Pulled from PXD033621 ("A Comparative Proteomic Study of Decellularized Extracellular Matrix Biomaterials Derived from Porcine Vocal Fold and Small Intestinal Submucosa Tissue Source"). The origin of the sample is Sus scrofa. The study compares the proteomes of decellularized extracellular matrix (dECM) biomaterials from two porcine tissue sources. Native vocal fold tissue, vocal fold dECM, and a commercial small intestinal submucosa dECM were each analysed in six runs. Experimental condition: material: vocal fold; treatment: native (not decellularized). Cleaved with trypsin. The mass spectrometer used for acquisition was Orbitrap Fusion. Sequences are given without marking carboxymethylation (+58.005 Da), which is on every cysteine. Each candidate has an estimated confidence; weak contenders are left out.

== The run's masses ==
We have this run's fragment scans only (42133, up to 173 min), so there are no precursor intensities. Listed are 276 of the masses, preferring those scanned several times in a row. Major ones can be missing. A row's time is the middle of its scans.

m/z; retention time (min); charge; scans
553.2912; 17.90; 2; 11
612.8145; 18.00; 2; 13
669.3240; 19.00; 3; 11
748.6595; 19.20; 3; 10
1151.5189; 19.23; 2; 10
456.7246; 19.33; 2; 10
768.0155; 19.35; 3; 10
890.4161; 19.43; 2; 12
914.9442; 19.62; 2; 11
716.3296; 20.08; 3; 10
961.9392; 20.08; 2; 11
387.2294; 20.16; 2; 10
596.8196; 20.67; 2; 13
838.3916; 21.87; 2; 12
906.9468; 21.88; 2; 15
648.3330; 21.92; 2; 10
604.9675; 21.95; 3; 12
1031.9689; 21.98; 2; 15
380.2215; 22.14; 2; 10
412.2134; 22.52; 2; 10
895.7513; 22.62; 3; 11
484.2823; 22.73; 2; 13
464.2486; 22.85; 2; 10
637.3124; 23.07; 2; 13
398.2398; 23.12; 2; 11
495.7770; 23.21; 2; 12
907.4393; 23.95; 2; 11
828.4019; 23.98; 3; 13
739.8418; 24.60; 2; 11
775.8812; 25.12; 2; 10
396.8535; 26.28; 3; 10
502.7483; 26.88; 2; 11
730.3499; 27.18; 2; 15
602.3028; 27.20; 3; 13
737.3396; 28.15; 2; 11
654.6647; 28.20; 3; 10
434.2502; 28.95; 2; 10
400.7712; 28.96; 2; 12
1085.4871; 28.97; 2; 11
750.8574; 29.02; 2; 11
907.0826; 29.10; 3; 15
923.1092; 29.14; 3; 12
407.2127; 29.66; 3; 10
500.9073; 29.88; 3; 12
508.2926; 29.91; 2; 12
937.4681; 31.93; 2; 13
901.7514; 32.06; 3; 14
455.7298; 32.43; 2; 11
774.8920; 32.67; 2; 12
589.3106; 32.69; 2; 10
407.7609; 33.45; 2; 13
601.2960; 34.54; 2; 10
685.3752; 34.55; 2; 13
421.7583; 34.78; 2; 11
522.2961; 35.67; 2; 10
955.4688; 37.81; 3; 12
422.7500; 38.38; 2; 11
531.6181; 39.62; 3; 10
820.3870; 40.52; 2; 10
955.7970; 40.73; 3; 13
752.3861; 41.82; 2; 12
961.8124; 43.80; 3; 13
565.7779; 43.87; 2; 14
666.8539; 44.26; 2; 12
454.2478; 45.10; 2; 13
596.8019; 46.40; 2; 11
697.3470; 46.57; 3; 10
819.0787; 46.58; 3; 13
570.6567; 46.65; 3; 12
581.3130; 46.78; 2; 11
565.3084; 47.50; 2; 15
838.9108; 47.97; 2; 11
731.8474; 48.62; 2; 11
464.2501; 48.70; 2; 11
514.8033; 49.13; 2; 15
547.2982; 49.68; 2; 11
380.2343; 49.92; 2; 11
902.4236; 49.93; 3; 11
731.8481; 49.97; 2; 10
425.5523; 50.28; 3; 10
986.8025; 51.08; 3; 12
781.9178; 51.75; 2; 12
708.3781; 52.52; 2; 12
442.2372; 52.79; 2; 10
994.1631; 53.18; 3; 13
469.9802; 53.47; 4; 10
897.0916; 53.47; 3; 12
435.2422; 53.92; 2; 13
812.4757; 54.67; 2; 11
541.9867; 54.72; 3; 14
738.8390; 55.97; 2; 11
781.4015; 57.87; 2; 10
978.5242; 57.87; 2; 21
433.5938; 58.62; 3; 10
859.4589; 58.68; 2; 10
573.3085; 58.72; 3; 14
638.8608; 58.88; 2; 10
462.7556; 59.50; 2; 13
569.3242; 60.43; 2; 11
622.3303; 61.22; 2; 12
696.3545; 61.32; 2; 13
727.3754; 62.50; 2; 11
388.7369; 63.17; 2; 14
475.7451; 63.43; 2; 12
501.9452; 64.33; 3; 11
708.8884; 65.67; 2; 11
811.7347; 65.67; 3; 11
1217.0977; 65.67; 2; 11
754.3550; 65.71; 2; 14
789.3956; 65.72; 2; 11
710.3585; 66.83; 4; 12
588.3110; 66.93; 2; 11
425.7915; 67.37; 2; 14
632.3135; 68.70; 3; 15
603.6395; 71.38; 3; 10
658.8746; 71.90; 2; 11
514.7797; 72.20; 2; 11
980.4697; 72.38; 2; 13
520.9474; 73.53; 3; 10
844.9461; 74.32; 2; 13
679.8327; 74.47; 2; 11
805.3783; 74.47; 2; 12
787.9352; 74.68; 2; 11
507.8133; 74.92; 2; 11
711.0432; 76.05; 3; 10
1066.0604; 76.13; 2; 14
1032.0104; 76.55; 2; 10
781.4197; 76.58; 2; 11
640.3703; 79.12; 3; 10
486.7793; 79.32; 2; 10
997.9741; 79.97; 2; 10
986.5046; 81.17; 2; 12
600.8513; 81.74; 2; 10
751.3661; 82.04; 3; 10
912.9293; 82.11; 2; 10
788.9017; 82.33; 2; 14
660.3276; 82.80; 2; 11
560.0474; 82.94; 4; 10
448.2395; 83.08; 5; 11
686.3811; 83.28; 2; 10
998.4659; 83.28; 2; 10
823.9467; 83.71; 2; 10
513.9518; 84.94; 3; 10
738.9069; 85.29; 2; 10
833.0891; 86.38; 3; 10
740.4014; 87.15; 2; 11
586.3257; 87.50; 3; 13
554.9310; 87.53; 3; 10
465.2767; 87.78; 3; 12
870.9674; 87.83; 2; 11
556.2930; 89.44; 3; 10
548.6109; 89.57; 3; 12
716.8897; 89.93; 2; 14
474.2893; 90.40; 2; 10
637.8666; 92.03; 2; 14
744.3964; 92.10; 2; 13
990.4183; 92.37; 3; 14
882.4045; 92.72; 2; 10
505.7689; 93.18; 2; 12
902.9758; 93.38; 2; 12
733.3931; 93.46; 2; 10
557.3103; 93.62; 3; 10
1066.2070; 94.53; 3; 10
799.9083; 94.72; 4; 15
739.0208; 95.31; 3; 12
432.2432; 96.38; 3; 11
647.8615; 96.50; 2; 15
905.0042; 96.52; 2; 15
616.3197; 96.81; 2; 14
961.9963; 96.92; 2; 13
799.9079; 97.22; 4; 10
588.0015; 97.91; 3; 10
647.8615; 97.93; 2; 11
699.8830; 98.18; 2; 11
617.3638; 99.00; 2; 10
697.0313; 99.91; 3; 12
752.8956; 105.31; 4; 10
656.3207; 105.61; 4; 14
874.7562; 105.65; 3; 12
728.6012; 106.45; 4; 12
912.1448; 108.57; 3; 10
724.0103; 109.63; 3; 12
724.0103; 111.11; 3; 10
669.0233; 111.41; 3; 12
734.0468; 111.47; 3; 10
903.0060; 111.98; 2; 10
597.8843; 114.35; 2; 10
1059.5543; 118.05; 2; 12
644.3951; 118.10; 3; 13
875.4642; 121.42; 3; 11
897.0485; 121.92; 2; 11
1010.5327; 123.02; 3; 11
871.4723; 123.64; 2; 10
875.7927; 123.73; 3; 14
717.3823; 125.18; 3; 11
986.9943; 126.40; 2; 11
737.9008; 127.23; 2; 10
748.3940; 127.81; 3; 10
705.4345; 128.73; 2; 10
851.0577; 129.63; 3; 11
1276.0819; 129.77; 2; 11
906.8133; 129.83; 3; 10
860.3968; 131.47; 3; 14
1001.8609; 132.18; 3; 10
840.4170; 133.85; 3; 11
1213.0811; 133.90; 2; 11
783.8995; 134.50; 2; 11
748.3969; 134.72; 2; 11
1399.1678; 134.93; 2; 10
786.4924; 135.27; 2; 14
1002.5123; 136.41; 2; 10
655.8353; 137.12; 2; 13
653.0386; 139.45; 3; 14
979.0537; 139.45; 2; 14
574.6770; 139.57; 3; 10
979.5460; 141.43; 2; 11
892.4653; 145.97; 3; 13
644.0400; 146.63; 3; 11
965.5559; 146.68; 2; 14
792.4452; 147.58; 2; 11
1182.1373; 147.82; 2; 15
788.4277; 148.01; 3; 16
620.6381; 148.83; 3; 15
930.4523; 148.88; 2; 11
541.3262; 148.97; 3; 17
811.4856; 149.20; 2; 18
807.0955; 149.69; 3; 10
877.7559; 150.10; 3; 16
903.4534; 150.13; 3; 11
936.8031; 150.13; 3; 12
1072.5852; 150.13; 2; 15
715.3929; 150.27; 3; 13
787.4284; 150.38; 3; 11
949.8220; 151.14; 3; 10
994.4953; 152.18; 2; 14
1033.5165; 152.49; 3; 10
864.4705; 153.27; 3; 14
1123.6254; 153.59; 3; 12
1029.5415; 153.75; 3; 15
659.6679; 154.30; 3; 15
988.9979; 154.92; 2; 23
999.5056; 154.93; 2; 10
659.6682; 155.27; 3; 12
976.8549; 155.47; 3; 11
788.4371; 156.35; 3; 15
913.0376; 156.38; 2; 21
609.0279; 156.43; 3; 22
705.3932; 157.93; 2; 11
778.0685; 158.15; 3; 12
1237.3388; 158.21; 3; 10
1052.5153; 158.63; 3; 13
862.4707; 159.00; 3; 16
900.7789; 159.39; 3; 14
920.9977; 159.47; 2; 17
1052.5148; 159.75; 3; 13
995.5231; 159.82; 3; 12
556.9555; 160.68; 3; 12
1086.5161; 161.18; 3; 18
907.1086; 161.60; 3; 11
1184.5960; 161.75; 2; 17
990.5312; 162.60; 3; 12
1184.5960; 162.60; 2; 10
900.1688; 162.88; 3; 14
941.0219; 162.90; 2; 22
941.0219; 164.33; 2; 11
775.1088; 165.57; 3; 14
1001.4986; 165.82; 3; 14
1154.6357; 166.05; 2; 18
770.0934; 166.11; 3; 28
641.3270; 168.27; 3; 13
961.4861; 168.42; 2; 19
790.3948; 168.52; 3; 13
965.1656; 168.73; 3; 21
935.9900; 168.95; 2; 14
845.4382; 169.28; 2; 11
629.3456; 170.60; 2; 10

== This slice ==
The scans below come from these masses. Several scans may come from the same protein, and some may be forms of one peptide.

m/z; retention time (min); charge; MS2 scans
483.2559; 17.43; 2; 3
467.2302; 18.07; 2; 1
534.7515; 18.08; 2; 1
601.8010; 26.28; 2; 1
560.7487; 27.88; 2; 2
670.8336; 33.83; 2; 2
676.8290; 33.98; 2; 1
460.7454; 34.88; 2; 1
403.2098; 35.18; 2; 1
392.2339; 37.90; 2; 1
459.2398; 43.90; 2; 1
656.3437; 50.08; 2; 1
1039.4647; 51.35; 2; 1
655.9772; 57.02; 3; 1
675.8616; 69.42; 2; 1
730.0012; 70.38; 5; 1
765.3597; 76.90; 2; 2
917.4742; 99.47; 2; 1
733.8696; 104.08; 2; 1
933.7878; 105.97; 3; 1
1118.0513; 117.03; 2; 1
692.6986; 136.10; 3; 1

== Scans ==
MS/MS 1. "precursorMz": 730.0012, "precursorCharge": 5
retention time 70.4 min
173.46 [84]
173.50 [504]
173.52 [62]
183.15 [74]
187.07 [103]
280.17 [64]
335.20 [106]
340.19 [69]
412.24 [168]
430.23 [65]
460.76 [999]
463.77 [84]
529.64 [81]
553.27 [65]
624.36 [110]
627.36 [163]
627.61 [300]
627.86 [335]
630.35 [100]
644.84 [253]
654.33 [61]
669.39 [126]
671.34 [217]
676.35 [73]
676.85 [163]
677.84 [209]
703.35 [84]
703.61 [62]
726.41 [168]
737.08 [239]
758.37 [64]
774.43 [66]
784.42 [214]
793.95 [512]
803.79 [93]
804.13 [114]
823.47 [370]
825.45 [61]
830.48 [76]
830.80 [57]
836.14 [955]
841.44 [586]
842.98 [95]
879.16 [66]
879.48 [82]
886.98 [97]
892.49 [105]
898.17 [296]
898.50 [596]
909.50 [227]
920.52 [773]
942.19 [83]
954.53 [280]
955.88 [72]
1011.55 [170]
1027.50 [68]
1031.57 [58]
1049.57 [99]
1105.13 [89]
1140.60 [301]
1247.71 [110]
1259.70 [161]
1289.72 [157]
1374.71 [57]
Leading candidate: VKAENEIGIGEPSLPSRPVVAKDPIEPPGPPTNLK (confidence 90%)
From: Titin (A0A480SN35)
What each peak is:
187.07  internal GE
335.20  y_6^2
340.19  internal PIE
412.24  y_8^2
460.76  y_9^2
630.35  y_12^2
654.33  b_13-NH3^2
669.39  y_6
671.34  b_6
726.41  y_7
737.08  y_21^3
784.42  b_7
803.79  y_23^3
823.47  y_8
836.14  y_24^3
841.44  b_8
879.16  y_25^3
898.17  y_26^3
898.50  y_26^3 isotope
909.50  b_26^3
920.52  y_9
954.53  b_9
1011.55  b_10
1031.57  y_10-H2O
1049.57  y_10
1105.13  y_21^2
1140.60  b_11
1259.70  y_12
1374.71  y_13

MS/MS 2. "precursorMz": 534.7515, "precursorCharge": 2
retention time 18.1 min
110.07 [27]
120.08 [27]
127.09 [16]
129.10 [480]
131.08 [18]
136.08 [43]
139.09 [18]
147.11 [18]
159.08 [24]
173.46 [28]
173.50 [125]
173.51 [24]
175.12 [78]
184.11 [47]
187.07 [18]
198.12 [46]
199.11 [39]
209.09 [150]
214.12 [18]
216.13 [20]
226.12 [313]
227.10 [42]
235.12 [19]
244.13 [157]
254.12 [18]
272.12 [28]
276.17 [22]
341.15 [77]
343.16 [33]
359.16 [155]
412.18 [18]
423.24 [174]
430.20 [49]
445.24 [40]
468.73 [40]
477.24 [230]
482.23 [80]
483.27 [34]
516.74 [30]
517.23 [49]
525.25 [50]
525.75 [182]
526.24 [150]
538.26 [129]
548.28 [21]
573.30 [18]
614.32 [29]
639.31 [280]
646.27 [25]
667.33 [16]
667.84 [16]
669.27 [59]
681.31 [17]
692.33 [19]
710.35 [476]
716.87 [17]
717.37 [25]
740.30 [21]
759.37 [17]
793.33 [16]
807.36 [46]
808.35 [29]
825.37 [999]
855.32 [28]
Leading candidate: DKDATDFTR (confidence 99%)
From: Titin (A0A480SN35)
What each peak is:
120.08  immonium F
159.08  internal DA-CO
175.12  y_1
187.07  internal DA
216.13  a_2
226.12  b_2-H2O
227.10  b_2-NH3
244.13  b_2
276.17  y_2
341.15  b_3-H2O
359.16  b_3
412.18  b_4-H2O
423.24  y_3
430.20  b_4
468.73  y_8-NH3^2
477.24  y_8^2
525.75  prec-H2O^2
538.26  y_4
639.31  y_5
646.27  b_6
692.33  y_6-H2O
710.35  y_6
793.33  b_7
807.36  y_7-H2O
808.35  y_7-NH3
825.37  y_7

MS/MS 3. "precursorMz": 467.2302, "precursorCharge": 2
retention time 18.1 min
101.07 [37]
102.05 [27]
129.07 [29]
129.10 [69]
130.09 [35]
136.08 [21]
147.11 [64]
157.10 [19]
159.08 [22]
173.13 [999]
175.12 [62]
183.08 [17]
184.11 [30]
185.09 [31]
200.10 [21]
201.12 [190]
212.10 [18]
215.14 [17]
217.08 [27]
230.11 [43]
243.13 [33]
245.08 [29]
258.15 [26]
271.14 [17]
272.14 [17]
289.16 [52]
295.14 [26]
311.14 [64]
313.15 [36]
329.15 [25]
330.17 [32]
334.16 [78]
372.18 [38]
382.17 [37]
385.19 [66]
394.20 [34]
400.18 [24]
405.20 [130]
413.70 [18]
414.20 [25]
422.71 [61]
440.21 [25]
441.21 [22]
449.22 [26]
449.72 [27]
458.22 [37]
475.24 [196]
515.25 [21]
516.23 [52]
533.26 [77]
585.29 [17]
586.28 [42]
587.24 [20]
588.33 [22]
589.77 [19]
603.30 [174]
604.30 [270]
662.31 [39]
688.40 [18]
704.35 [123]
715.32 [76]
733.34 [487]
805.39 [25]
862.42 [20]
Leading candidate: AGTTQWNR (confidence 99%)
From: Titin (A0A480SN35)
What each peak is:
101.07  a_2
129.07  b_2
175.12  y_1
212.10  b_3-H2O
230.11  b_3
272.14  y_2-NH3
289.16  y_2
313.15  b_4-H2O
394.20  y_6-H2O^2
422.71  y_7-H2O^2
441.21  b_5-H2O
458.22  prec-H2O^2
475.24  y_3
585.29  y_4-H2O
586.28  y_4-NH3
603.30  y_4
704.35  y_5
805.39  y_6
862.42  y_7

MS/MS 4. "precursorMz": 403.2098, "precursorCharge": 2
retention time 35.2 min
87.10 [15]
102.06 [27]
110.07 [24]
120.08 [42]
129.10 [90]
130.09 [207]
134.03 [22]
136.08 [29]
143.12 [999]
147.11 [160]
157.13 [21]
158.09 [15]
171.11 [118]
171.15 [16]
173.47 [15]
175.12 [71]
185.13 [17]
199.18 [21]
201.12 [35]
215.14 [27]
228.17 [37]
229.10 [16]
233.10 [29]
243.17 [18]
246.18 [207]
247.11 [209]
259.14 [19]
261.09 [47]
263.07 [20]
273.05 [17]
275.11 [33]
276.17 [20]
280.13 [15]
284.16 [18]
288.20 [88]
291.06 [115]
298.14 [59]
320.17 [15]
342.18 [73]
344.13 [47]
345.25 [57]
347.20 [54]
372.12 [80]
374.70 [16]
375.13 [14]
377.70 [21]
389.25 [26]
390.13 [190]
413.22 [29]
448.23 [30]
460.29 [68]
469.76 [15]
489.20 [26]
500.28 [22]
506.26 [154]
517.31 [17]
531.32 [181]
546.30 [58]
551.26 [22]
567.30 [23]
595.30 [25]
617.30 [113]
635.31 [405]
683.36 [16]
Leading candidate: GLECVVK (confidence 99%)
From: Titin (A0A480SN35)
What each peak is:
102.06  immonium E
129.10  y_1-H2O
130.09  y_1-NH3
143.12  a_2
147.11  y_1
171.11  b_2
228.17  y_2-H2O
233.10  internal CV-CO
246.18  y_2
261.09  internal CV
263.07  internal EC-CO
273.05  internal EC-H2O
291.06  internal EC
345.25  y_3
372.12  internal ECV-H2O
374.70  y_6^2
390.13  internal ECV
489.20  internal ECVV
506.26  y_4
617.30  y_5-H2O
635.31  y_5

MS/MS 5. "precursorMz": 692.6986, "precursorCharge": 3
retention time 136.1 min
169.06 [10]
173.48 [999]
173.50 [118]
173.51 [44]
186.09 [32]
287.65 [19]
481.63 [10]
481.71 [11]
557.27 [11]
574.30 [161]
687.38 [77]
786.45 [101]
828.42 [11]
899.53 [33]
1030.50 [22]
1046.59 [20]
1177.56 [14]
Leading candidate: GQVDLVDTMAFLVIPNSTR (confidence 90%)
From: Titin (A0A480SN35)
What each peak is:
169.06  b_2-NH3
186.09  b_2
287.65  y_5^2
557.27  y_5-NH3
574.30  y_5
687.38  y_6
786.45  y_7
828.42  b_8
899.53  y_8
1030.50  b_10
1046.59  y_9
1177.56  b_11

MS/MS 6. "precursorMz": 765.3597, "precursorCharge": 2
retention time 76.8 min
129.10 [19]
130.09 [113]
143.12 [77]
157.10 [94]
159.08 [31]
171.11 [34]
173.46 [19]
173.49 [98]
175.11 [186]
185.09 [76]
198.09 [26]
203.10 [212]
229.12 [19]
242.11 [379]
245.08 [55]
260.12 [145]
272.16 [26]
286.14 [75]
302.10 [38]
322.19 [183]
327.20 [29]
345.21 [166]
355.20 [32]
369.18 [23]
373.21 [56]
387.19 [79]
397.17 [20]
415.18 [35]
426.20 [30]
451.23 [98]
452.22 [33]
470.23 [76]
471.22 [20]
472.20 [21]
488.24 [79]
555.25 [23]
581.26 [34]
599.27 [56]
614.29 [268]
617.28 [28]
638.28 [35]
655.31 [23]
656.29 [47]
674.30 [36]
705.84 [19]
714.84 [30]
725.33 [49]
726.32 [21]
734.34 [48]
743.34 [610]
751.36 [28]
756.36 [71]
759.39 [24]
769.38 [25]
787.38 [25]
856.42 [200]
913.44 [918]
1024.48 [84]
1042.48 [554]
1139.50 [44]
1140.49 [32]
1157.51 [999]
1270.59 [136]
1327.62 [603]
Leading candidate: TTGLDEGIEYEFR (confidence 99%)
From: Titin (A0A480SN35)
What each peak is:
143.12  internal GL-CO
159.08  internal TG
171.11  internal GL
175.11  a_2
185.09  b_2-H2O
203.10  b_2
229.12  internal LD
242.11  b_3-H2O
245.08  internal DE
260.12  b_3
272.16  internal TGL
286.14  internal GLD
302.10  internal DEG
322.19  y_2
345.21  a_4
355.20  b_4-H2O
373.21  b_4
387.19  internal TGLD
415.18  internal GLDE
451.23  y_3
470.23  b_5-H2O
488.24  b_5
599.27  b_6-H2O
614.29  y_4
617.28  b_6
655.31  y_11-H2O^2
656.29  b_7-H2O
674.30  b_7
705.84  y_12-H2O^2
714.84  y_12^2
743.34  y_5
756.36  prec-H2O^2
759.39  a_8
769.38  b_8-H2O
787.38  b_8
856.42  y_6
913.44  y_7
1024.48  y_8-H2O
1042.48  y_8
1139.50  y_9-H2O
1140.49  y_9-NH3
1157.51  y_9
1270.59  y_10
1327.62  y_11

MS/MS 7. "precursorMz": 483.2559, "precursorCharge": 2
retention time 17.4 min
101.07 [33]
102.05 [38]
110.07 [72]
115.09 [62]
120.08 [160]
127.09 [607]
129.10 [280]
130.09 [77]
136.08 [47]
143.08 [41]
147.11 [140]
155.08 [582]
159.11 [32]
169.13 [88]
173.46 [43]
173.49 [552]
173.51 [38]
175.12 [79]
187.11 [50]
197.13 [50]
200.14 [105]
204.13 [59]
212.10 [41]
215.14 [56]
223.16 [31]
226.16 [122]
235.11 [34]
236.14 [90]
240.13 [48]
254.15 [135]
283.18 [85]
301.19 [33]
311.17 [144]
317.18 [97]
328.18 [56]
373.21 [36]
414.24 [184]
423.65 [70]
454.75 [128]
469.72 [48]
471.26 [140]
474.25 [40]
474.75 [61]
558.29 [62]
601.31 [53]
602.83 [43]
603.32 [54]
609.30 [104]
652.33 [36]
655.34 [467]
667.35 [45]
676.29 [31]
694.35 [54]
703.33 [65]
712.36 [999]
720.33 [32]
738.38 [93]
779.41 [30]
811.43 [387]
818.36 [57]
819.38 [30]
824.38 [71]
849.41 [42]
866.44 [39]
Leading candidate: VSAVNQYGK (confidence 90%)
From: Titin (A0A480SN35)
What each peak is:
101.07  immonium Q
129.10  y_1-H2O
130.09  y_1-NH3
136.08  immonium Y
147.11  y_1
159.11  a_2
187.11  b_2
204.13  y_2
240.13  b_3-H2O
471.26  b_5
474.25  prec-H2O^2
474.75  prec-NH3^2
609.30  y_5
779.41  y_7
849.41  y_8-NH3
866.44  y_8

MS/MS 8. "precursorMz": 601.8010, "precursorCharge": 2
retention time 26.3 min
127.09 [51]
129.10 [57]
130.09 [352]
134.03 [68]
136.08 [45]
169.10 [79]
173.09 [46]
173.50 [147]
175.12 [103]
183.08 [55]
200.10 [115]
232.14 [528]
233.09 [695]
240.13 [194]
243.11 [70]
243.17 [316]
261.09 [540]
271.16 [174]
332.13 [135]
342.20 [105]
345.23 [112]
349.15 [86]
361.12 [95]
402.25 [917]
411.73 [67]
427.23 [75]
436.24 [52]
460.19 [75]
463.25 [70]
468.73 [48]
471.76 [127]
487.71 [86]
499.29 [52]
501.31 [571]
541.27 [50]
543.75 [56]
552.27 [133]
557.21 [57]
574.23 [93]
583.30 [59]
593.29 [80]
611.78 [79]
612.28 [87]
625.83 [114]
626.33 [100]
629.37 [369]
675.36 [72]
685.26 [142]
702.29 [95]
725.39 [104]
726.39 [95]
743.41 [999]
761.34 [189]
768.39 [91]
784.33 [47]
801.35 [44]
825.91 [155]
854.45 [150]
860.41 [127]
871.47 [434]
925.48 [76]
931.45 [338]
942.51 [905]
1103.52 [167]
Leading candidate: VCAQNQVGIGR (confidence 99%)
From: Titin (A0A480SN35)
What each peak is:
175.12  y_1
200.10  internal AQ
232.14  y_2
233.09  a_2
243.11  internal QN
261.09  b_2
332.13  b_3
345.23  y_3
361.12  internal CAQ
402.25  y_4
436.24  y_8^2
460.19  b_4
463.25  y_9-NH3^2
471.76  y_9^2
501.31  y_5
543.75  y_10-NH3^2
552.27  y_10^2
557.21  b_5-NH3
574.23  b_5
593.29  prec-NH3^2
629.37  y_6
685.26  b_6-NH3
702.29  b_6
726.39  y_7-NH3
743.41  y_7
784.33  b_7-NH3
801.35  b_7
854.45  y_8-NH3
871.47  y_8
925.48  y_9-NH3
942.51  y_9
1103.52  y_10

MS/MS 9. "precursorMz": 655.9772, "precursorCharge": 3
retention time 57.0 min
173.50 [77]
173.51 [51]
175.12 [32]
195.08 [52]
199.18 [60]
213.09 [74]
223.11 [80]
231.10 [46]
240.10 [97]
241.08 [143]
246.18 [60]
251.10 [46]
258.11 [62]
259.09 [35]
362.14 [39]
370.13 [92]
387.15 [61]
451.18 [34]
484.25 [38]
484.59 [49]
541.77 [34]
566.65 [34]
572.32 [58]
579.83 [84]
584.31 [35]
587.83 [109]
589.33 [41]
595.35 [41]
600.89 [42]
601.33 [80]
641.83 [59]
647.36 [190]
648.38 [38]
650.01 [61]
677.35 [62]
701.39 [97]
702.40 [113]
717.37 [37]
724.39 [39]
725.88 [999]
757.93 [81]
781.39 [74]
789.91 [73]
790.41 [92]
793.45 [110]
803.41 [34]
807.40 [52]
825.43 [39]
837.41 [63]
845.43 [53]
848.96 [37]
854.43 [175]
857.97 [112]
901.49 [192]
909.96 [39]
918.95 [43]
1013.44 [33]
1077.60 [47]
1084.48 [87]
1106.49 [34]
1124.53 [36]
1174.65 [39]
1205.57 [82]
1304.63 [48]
Leading candidate: EEEQPADRWTEYSVVK (confidence 99%)
From: Titin (A0A480SN35)
What each peak is:
223.11  internal YS-CO
231.10  a_2
240.10  internal EQ-H2O
241.08  b_2-H2O
246.18  y_2
251.10  internal YS
258.11  internal EQ
259.09  b_2
370.13  b_3-H2O
387.15  internal EEQ
584.31  y_9^2
595.35  y_5
641.83  y_10^2
677.35  y_11^2
717.37  y_12-NH3^2
724.39  y_6
725.88  y_12^2
781.39  y_13-NH3^2
789.91  y_13^2
790.41  y_13^2 isotope
825.43  y_7
845.43  y_14-H2O^2
854.43  y_14^2
918.95  y_15^2

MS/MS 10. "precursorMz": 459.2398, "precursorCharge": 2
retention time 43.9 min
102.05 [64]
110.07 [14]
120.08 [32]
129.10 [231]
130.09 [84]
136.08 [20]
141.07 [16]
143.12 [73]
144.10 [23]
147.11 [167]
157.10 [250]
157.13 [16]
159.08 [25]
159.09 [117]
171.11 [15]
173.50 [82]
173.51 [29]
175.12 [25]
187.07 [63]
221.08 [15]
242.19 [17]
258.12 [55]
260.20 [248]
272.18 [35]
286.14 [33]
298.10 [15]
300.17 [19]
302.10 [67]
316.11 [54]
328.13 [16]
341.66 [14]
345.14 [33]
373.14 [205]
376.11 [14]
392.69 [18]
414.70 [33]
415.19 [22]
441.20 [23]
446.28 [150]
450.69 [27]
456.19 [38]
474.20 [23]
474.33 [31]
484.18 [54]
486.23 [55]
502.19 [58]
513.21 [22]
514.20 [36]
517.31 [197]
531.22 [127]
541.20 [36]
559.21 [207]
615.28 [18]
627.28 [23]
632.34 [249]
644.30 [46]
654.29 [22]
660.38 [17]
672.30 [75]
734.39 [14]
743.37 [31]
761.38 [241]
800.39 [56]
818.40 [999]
Leading candidate: VGEDAWIK (confidence 99%)
From: Titin (A0A480SN35)
What each peak is:
102.05  immonium E
129.10  a_2
130.09  y_1-NH3
147.11  y_1
157.10  b_2
159.08  internal GE-CO
159.09  immonium W
187.07  internal GE
242.19  y_2-H2O
258.12  internal AW
260.20  y_2
272.18  internal WI-CO
286.14  b_3
298.10  internal EDA-H2O
300.17  internal WI
302.10  internal GED
316.11  internal EDA
446.28  y_3
502.19  internal EDAW
517.31  y_4
632.34  y_5
743.37  y_6-H2O
761.38  y_6
800.39  y_7-H2O
818.40  y_7

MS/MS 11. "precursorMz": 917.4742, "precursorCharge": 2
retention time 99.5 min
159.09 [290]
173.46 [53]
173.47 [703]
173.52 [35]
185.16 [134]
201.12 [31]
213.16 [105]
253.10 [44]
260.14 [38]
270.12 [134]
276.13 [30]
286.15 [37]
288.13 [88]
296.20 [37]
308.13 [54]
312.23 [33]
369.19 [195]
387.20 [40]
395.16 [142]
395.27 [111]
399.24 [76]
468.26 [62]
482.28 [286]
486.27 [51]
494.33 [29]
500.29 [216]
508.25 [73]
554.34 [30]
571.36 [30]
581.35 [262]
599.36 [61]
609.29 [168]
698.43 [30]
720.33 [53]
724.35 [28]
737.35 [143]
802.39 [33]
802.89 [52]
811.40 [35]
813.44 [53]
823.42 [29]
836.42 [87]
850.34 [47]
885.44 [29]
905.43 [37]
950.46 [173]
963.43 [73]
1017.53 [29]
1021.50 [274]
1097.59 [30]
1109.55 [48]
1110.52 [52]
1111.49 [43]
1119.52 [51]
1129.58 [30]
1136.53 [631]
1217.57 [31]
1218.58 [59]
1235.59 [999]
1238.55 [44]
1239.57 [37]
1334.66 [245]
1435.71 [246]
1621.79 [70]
Leading candidate: LVWTVVDANVQTLSCK (confidence 99%)
From: Titin (A0A480SN35)
What each peak is:
159.09  immonium W
185.16  a_2
201.12  internal TV
213.16  b_2
260.14  internal WT-CO
270.12  internal WT-H2O
286.15  internal VW
288.13  internal WT
308.13  y_2
369.19  internal VWT-H2O
387.20  internal VWT
395.16  y_3
399.24  b_3
482.28  b_4-H2O
486.27  internal VWTV
500.29  b_4
508.25  y_4
571.36  a_5
581.35  b_5-H2O
599.36  b_5
609.29  y_5
698.43  b_6
720.33  y_6-NH3
737.35  y_6
802.39  y_14-H2O^2
802.89  y_14-NH3^2
811.40  y_14^2
836.42  y_7
950.46  y_8
1021.50  y_9
1097.59  b_10
1136.53  y_10
1217.57  y_11-H2O
1218.58  y_11-NH3
1235.59  y_11
1334.66  y_12
1435.71  y_13
1621.79  y_14

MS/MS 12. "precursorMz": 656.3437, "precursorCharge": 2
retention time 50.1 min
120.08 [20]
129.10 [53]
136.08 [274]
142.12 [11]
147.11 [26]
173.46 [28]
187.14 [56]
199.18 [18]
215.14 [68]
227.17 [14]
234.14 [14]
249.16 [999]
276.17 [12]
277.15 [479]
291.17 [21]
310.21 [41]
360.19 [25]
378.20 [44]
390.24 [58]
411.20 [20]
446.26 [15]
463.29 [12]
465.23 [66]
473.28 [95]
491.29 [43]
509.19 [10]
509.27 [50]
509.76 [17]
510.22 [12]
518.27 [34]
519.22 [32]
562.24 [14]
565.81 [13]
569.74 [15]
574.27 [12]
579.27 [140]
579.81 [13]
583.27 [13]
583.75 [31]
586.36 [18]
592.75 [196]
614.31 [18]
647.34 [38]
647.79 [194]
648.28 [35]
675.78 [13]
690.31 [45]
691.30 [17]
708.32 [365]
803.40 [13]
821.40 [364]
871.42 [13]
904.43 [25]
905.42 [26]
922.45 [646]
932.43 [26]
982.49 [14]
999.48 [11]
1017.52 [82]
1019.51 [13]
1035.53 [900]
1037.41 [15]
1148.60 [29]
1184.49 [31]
Leading candidate: YILTIENSSGSK (confidence 99%)
From: Titin (A0A480SN35)
What each peak is:
129.10  y_1-H2O
136.08  immonium Y
147.11  y_1
187.14  internal LT-CO
199.18  internal IL-CO
215.14  internal LT
227.17  internal IL
234.14  y_2
249.16  a_2
277.15  b_2
291.17  y_3
360.19  y_4-H2O
378.20  y_4
390.24  b_3
411.20  y_8^2
463.29  a_4
465.23  y_5
473.28  b_4-H2O
491.29  b_4
509.27  y_10-H2O^2
509.76  y_10-NH3^2
518.27  y_10^2
562.24  y_6-NH3
565.81  y_11-H2O^2
579.27  y_6
586.36  b_5-H2O
647.34  prec-H2O^2
690.31  y_7-H2O
708.32  y_7
821.40  y_8
904.43  y_9-H2O
905.42  y_9-NH3
922.45  y_9
1017.52  y_10-H2O
1035.53  y_10

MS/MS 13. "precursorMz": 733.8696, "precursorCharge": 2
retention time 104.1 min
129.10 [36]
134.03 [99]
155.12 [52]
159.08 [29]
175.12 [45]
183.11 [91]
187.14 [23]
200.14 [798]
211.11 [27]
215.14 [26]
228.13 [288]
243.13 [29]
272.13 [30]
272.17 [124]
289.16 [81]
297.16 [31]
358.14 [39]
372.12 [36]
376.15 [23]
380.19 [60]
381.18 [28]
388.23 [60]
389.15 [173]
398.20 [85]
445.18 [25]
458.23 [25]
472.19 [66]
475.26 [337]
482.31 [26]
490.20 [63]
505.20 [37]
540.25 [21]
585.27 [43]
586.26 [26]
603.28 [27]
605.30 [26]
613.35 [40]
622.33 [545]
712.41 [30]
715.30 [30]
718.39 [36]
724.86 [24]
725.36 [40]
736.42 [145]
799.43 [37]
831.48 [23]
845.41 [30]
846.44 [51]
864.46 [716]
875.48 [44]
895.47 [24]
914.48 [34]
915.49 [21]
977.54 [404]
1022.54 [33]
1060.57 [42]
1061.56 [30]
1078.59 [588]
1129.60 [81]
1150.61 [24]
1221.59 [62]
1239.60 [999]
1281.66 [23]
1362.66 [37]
Leading candidate: NLCTLELFSVNR (confidence 99%)
From: Titin (A0A480SN35)
What each peak is:
175.12  y_1
187.14  internal TL-CO
200.14  a_2
211.11  b_2-NH3
215.14  internal TL
228.13  b_2
243.13  internal LE
272.13  y_2-NH3
289.16  y_2
358.14  internal LCT-H2O
372.12  b_3-NH3
376.15  internal LCT
388.23  y_3
389.15  b_3
458.23  y_4-NH3
472.19  b_4-H2O
475.26  y_4
490.20  b_4
505.20  internal CTLE
585.27  b_5-H2O
586.26  b_5-NH3
603.28  b_5
605.30  y_5-NH3
622.33  y_5
715.30  b_6-NH3
718.39  y_6-NH3
724.86  prec-H2O^2
725.36  prec-NH3^2
845.41  b_7
846.44  y_7-H2O
864.46  y_7
977.54  y_8
1060.57  y_9-H2O
1061.56  y_9-NH3
1078.59  y_9
1221.59  y_10-H2O
1239.60  y_10

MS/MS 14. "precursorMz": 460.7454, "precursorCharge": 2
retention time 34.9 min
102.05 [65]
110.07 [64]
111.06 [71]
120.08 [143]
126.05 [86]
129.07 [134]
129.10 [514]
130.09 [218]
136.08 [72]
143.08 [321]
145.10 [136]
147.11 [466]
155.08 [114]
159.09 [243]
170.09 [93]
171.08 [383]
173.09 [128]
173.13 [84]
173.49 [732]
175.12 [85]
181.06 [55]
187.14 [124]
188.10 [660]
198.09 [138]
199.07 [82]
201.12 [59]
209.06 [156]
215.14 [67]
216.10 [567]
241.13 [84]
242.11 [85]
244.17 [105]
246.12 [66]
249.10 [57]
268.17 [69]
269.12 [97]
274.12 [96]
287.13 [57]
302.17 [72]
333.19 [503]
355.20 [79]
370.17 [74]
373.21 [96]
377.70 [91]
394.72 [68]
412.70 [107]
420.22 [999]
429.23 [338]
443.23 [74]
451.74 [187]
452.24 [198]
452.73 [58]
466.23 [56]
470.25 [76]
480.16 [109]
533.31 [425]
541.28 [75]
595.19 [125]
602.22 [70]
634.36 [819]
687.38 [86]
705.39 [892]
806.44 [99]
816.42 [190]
Leading candidate: NTATISWK (confidence 99%)
From: Titin (A0A480SN35)
What each peak is:
129.10  y_1-H2O
130.09  y_1-NH3
145.10  internal TA-CO
147.11  y_1
155.08  internal TA-H2O
159.09  immonium W
173.09  internal TA
173.13  internal IS-CO
187.14  internal TI-CO
188.10  a_2
198.09  b_2-H2O
199.07  b_2-NH3
201.12  internal IS
215.14  internal TI
216.10  b_2
246.12  internal SW-CO
269.12  b_3-H2O
274.12  internal SW
287.13  b_3
302.17  internal TIS
333.19  y_2
370.17  b_4-H2O
373.21  internal ATIS
394.72  y_7-H2O^2
420.22  y_3
451.74  prec-H2O^2
452.24  prec-H2O^2 isotope
533.31  y_4
634.36  y_5
687.38  y_6-H2O
705.39  y_6
806.44  y_7

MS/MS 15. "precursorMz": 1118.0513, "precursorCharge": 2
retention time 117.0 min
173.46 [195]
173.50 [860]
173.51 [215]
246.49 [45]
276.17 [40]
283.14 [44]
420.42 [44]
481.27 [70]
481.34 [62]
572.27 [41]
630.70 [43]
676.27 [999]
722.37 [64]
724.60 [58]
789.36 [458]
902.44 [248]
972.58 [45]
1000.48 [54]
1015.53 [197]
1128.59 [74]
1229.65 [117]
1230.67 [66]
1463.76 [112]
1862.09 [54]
Leading candidate: ANIENTESFTLLIIPECNR (confidence 90%)
From: Titin (A0A480SN35)
What each peak is:
676.27  y_5
789.36  y_6
902.44  y_7
1015.53  y_8
1229.65  y_10
1463.76  y_12

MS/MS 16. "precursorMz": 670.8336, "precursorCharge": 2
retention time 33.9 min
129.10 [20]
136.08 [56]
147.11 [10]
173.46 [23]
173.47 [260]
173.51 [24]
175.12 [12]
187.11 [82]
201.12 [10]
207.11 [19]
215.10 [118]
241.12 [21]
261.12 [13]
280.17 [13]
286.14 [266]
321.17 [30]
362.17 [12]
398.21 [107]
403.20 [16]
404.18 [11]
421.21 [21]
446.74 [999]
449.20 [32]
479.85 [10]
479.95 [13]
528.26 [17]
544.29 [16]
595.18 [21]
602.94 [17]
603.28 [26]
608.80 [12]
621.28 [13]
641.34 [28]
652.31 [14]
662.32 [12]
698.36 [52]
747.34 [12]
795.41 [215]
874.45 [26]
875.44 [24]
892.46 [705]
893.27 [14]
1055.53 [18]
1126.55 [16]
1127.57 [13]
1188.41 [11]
Leading candidate: DVAYPPGPPSNAR (confidence 99%)
From: Titin (A0A480SN35)
What each peak is:
136.08  immonium Y
175.12  y_1
187.11  a_2
215.10  b_2
261.12  internal YP
286.14  b_3
321.17  y_6^2
398.21  y_8^2
421.21  a_4
446.74  y_9^2
449.20  b_4
528.26  y_10^2
544.29  y_5
641.34  y_6
662.32  prec-NH3^2
698.36  y_7
795.41  y_8
874.45  y_9-H2O
875.44  y_9-NH3
892.46  y_9
1055.53  y_10

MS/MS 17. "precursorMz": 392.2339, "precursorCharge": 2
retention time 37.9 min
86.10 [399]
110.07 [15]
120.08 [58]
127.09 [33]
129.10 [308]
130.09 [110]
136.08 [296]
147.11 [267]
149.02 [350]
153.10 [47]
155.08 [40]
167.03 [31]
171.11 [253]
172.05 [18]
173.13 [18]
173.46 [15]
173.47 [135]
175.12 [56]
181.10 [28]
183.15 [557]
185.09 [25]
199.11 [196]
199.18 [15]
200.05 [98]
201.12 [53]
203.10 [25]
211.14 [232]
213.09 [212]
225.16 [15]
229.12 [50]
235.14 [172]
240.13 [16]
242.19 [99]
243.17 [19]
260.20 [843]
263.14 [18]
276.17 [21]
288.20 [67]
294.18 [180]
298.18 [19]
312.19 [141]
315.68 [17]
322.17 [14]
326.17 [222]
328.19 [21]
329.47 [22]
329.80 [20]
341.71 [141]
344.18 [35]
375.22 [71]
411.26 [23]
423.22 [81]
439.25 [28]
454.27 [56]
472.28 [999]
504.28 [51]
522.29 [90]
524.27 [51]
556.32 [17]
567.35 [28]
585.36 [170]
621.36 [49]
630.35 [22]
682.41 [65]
Leading candidate: TPIPDLK (confidence 99%)
From: Titin (A0A480SN35)
What each peak is:
86.10  immonium L/I
129.10  y_1-H2O
130.09  y_1-NH3
147.11  y_1
171.11  a_2
181.10  b_2-H2O
183.15  internal PI-CO
185.09  internal PD-CO
199.11  b_2
201.12  internal DL-CO
211.14  internal PI
213.09  internal PD
229.12  internal DL
242.19  y_2-H2O
243.17  y_2-NH3
260.20  y_2
294.18  b_3-H2O
312.19  b_3
326.17  internal IPD
341.71  y_6^2
375.22  y_3
423.22  internal PIPD
439.25  internal IPDL
454.27  y_4-H2O
472.28  y_4
524.27  b_5
567.35  y_5-H2O
585.36  y_5
682.41  y_6

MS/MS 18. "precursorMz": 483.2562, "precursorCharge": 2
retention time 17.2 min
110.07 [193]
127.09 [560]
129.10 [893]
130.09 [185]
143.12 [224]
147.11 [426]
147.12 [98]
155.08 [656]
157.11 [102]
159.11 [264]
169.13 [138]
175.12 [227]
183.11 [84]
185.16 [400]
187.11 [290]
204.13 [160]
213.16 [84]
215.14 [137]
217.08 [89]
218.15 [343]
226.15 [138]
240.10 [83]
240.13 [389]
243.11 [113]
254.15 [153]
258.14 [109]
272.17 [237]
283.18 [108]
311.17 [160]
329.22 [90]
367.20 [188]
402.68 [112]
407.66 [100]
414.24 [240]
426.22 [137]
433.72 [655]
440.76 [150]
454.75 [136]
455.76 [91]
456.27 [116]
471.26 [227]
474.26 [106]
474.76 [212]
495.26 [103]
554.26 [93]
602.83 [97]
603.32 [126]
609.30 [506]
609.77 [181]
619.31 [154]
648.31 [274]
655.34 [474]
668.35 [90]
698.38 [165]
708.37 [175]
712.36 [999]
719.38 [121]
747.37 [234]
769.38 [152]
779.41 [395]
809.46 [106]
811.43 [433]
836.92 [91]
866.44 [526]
The same precursor as scan 7 and at about the same time. Shared peaks include that scan's b_2, b_5, y_1, y_2, y_5, y_7 and y_8.
Leading candidate: VSAVNQYGK (confidence 99%)
From: Titin (A0A480SN35)
What each peak is:
129.10  y_1-H2O
130.09  y_1-NH3
147.11  y_1
159.11  a_2
187.11  b_2
204.13  y_2
240.13  b_3-H2O
258.14  b_3
367.20  y_3
433.72  y_8^2
471.26  b_5
495.26  y_4
609.30  y_5
708.37  y_6
779.41  y_7
866.44  y_8

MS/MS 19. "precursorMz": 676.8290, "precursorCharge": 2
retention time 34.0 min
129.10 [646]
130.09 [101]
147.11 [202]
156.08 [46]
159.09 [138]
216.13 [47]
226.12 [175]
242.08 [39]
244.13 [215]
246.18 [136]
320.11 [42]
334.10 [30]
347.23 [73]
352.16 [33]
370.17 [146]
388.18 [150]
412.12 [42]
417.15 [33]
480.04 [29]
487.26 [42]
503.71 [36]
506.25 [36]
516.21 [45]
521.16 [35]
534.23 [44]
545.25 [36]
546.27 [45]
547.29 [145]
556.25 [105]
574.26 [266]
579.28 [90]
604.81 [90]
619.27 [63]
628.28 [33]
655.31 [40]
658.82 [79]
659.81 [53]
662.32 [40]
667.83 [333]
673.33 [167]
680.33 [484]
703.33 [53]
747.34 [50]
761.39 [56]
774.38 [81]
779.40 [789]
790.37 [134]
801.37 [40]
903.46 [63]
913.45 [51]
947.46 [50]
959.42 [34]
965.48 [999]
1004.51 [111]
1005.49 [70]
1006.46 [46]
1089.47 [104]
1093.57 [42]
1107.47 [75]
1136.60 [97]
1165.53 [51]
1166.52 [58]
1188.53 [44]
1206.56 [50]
Leading candidate: GSDKWVTCATVK (confidence 99%)
From: Titin (A0A480SN35)
What each peak is:
129.10  y_1-H2O
130.09  y_1-NH3
147.11  y_1
159.09  immonium W
216.13  internal DK-CO
242.08  b_3-H2O
244.13  internal DK
246.18  y_2
334.10  internal TCA
347.23  y_3
370.17  b_4-H2O
388.18  b_4
546.27  a_5
547.29  y_9^2
556.25  b_5-H2O
574.26  b_5
579.28  y_5
604.81  y_10^2
662.32  y_6-H2O
667.83  prec-H2O^2
673.33  b_6
680.33  y_6
761.39  y_7-H2O
774.38  b_7
779.40  y_7
947.46  y_8-H2O
965.48  y_8
1089.47  b_10-H2O
1093.57  y_9
1107.47  b_10
1188.53  b_11-H2O
Apparently also in the isolation window: WCTISNQEANK/2 at m/z 676.30, with y_6 703.33, y_7 790.37, y_8 903.46, y_9 1004.51

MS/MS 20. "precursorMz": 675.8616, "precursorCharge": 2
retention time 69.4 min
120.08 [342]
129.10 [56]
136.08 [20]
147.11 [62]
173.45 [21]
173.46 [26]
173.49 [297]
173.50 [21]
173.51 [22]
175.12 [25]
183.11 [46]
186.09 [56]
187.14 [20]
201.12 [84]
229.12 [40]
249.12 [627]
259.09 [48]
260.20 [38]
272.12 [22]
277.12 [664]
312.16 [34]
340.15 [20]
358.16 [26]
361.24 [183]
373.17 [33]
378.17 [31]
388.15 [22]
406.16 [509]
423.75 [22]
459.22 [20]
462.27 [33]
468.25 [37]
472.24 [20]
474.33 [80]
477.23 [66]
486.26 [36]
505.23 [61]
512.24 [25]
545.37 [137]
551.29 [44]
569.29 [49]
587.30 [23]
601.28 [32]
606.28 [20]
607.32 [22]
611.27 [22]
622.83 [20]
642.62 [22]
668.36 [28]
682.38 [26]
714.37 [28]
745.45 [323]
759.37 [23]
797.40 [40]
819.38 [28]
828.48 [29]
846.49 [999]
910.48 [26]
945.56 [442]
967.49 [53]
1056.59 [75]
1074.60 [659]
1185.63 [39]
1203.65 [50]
Leading candidate: FEEVTAEAITLK (confidence 99%)
From: Titin (A0A480SN35)
What each peak is:
120.08  immonium F
129.10  y_1-H2O
147.11  y_1
183.11  internal VT-H2O
201.12  internal VT
229.12  internal EV
249.12  a_2
259.09  internal EE
260.20  y_2
272.12  internal AEA
277.12  b_2
340.15  internal EEV-H2O
358.16  internal EEV
361.24  y_3
373.17  internal TAEA
378.17  a_3
388.15  b_3-H2O
406.16  b_3
423.75  y_8^2
474.33  y_4
477.23  a_4
505.23  b_4
545.37  y_5
606.28  b_5
745.45  y_7
828.48  y_8-H2O
846.49  y_8
945.56  y_9
1056.59  y_10-H2O
1074.60  y_10
1185.63  y_11-H2O
1203.65  y_11

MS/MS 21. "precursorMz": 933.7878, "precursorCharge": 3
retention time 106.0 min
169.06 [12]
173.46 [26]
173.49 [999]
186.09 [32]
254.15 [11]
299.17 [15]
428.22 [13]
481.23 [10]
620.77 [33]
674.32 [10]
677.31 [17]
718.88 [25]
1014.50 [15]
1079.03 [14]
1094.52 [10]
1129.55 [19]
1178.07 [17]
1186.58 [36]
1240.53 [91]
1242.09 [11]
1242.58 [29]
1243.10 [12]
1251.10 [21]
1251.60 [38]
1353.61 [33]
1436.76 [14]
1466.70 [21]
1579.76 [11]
Compared with scan 15, the neutral mass is about 564.25 Da heavier. Shifted by that mass: that scan's y_5 to 1240.53 (y_10 here), y_6 to 1353.61 (y_11 here), y_7 to 1466.70 (y_12 here).
Leading candidate: ANIENTESFTLLIIPECNRYDTGK (confidence 90%)
From: Titin (A0A480SN35)
What each peak is:
169.06  b_2-NH3
186.09  b_2
299.17  b_3
428.22  b_4
620.77  y_10^2
677.31  y_11^2
1014.50  y_17^2
1079.03  y_18^2
1129.55  y_19^2
1178.07  y_20-NH3^2
1186.58  y_20^2
1240.53  y_10
1242.09  y_21-H2O^2
1242.58  y_21-NH3^2
1251.10  y_21^2
1251.60  y_21^2 isotope
1353.61  y_11
1466.70  y_12

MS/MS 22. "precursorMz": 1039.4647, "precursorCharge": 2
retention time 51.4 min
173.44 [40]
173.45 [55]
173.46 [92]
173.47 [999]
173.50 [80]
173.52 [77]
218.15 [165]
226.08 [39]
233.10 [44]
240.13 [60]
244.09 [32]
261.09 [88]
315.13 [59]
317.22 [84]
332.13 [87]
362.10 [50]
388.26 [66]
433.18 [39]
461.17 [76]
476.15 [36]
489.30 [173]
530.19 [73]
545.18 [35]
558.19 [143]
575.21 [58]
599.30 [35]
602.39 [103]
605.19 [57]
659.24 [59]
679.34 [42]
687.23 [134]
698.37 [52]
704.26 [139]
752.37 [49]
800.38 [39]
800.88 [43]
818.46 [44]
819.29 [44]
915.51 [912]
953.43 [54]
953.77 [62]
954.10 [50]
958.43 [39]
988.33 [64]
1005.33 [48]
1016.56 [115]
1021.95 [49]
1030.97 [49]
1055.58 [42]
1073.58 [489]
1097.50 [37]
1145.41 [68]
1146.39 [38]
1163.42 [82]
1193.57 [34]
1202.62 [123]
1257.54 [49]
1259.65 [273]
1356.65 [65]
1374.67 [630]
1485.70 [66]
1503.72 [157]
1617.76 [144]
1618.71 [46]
Leading candidate: VCAENEN(deam)GEGTPSEITAVAK (confidence 99%)
From: Titin (A0A480SN35)
What each peak is:
218.15  y_2
226.08  internal EN-H2O
233.10  a_2
244.09  internal EN
261.09  b_2
315.13  internal AEN
317.22  y_3
332.13  b_3
362.10  internal CAE
388.26  y_4
433.18  a_4
461.17  b_4
476.15  internal CAEN
489.30  y_5
558.19  b_5-NH3
575.21  b_5
602.39  y_6
687.23  b_6-NH3
704.26  b_6
752.37  y_15^2
800.38  y_16-H2O^2
800.88  y_16-NH3^2
818.46  y_8
819.29  b_7
915.51  y_9
988.33  b_9-NH3
1005.33  b_9
1016.56  y_10
1055.58  y_11-H2O
1073.58  y_11
1145.41  b_11-H2O
1146.39  b_11-NH3
1163.42  b_11
1202.62  y_12
1259.65  y_13
1356.65  y_14-H2O
1374.67  y_14
1485.70  y_15-H2O
1503.72  y_15
1617.76  y_16

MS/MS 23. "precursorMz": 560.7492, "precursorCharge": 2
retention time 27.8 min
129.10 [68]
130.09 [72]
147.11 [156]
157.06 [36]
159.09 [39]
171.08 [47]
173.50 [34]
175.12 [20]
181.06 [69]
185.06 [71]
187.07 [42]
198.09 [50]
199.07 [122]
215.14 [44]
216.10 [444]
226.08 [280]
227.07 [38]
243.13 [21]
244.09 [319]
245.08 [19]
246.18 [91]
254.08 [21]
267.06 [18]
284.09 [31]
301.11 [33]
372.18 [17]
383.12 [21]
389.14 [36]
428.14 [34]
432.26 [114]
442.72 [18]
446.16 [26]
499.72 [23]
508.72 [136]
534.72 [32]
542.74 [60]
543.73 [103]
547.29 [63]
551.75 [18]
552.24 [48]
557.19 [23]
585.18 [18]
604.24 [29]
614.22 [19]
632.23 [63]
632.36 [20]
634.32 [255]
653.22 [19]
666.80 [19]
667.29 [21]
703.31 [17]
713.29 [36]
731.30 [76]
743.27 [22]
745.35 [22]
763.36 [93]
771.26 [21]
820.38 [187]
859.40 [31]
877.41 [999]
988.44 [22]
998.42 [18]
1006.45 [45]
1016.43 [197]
Leading candidate: NEGGESDWVK (confidence 99%)
From: Titin (A0A480SN35)
What each peak is:
129.10  y_1-H2O
130.09  y_1-NH3
147.11  y_1
159.09  immonium W
187.07  internal EG
216.10  a_2
226.08  b_2-H2O
227.07  b_2-NH3
244.09  b_2
246.18  y_2
284.09  b_3-NH3
301.11  b_3
389.14  internal SDW
432.26  y_3
547.29  y_4
551.75  prec-H2O^2
552.24  prec-NH3^2
557.19  b_6-NH3
634.32  y_5
745.35  y_6-H2O
763.36  y_6
820.38  y_7
859.40  y_8-H2O
877.41  y_8
988.44  y_9-H2O
1006.45  y_9

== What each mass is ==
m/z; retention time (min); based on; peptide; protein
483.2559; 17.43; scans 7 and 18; VSAVNQYGK; Titin (A0A480SN35)
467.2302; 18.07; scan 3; AGTTQWNR; Titin (A0A480SN35)
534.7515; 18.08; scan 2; DKDATDFTR; Titin (A0A480SN35)
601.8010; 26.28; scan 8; VCAQNQVGIGR; Titin (A0A480SN35)
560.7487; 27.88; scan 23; NEGGESDWVK; Titin (A0A480SN35)
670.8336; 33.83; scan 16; DVAYPPGPPSNAR; Titin (A0A480SN35)
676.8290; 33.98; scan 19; GSDKWVTCATVK; Titin (A0A480SN35)
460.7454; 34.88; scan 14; NTATISWK; Titin (A0A480SN35)
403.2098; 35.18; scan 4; GLECVVK; Titin (A0A480SN35)
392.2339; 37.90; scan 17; TPIPDLK; Titin (A0A480SN35)
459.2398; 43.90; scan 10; VGEDAWIK; Titin (A0A480SN35)
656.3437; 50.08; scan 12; YILTIENSSGSK; Titin (A0A480SN35)
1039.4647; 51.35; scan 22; VCAENEN(deam)GEGTPSEITAVAK; Titin (A0A480SN35)
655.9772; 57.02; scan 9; EEEQPADRWTEYSVVK; Titin (A0A480SN35)
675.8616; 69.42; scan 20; FEEVTAEAITLK; Titin (A0A480SN35)
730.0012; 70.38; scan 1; VKAENEIGIGEPSLPSRPVVAKDPIEPPGPPTNLK; Titin (A0A480SN35)
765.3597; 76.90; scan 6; TTGLDEGIEYEFR; Titin (A0A480SN35)
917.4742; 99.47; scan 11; LVWTVVDANVQTLSCK; Titin (A0A480SN35)
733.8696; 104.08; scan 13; NLCTLELFSVNR; Titin (A0A480SN35)
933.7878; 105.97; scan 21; ANIENTESFTLLIIPECNRYDTGK; Titin (A0A480SN35)
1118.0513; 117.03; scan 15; ANIENTESFTLLIIPECNR; Titin (A0A480SN35)
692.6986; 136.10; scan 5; GQVDLVDTMAFLVIPNSTR; Titin (A0A480SN35)

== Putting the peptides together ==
- Scans 1, 2, 3, 4, 5, 6, 7, 8, 9, 10, 11, 12, 13, 14, 15, 16, 17, 18, 19, 20, 21, 22 and 23: 22 peptides of Titin (A0A480SN35). These scans cover residues 12530-12536, 12620-12627, 12954-12963, 13013-13021, 13245-13279, 13352-13362, 13427-13445, 13614-13629, 14124-14135, 14730-14749, 14860-14871, 15321-15329, 15361-15368, 15443-15455, 15489-15496, 15596-15619, 15794-15800, 16704-16715, 16866-16877, 17177-17189 and 17457-17472 of its 28113 residues.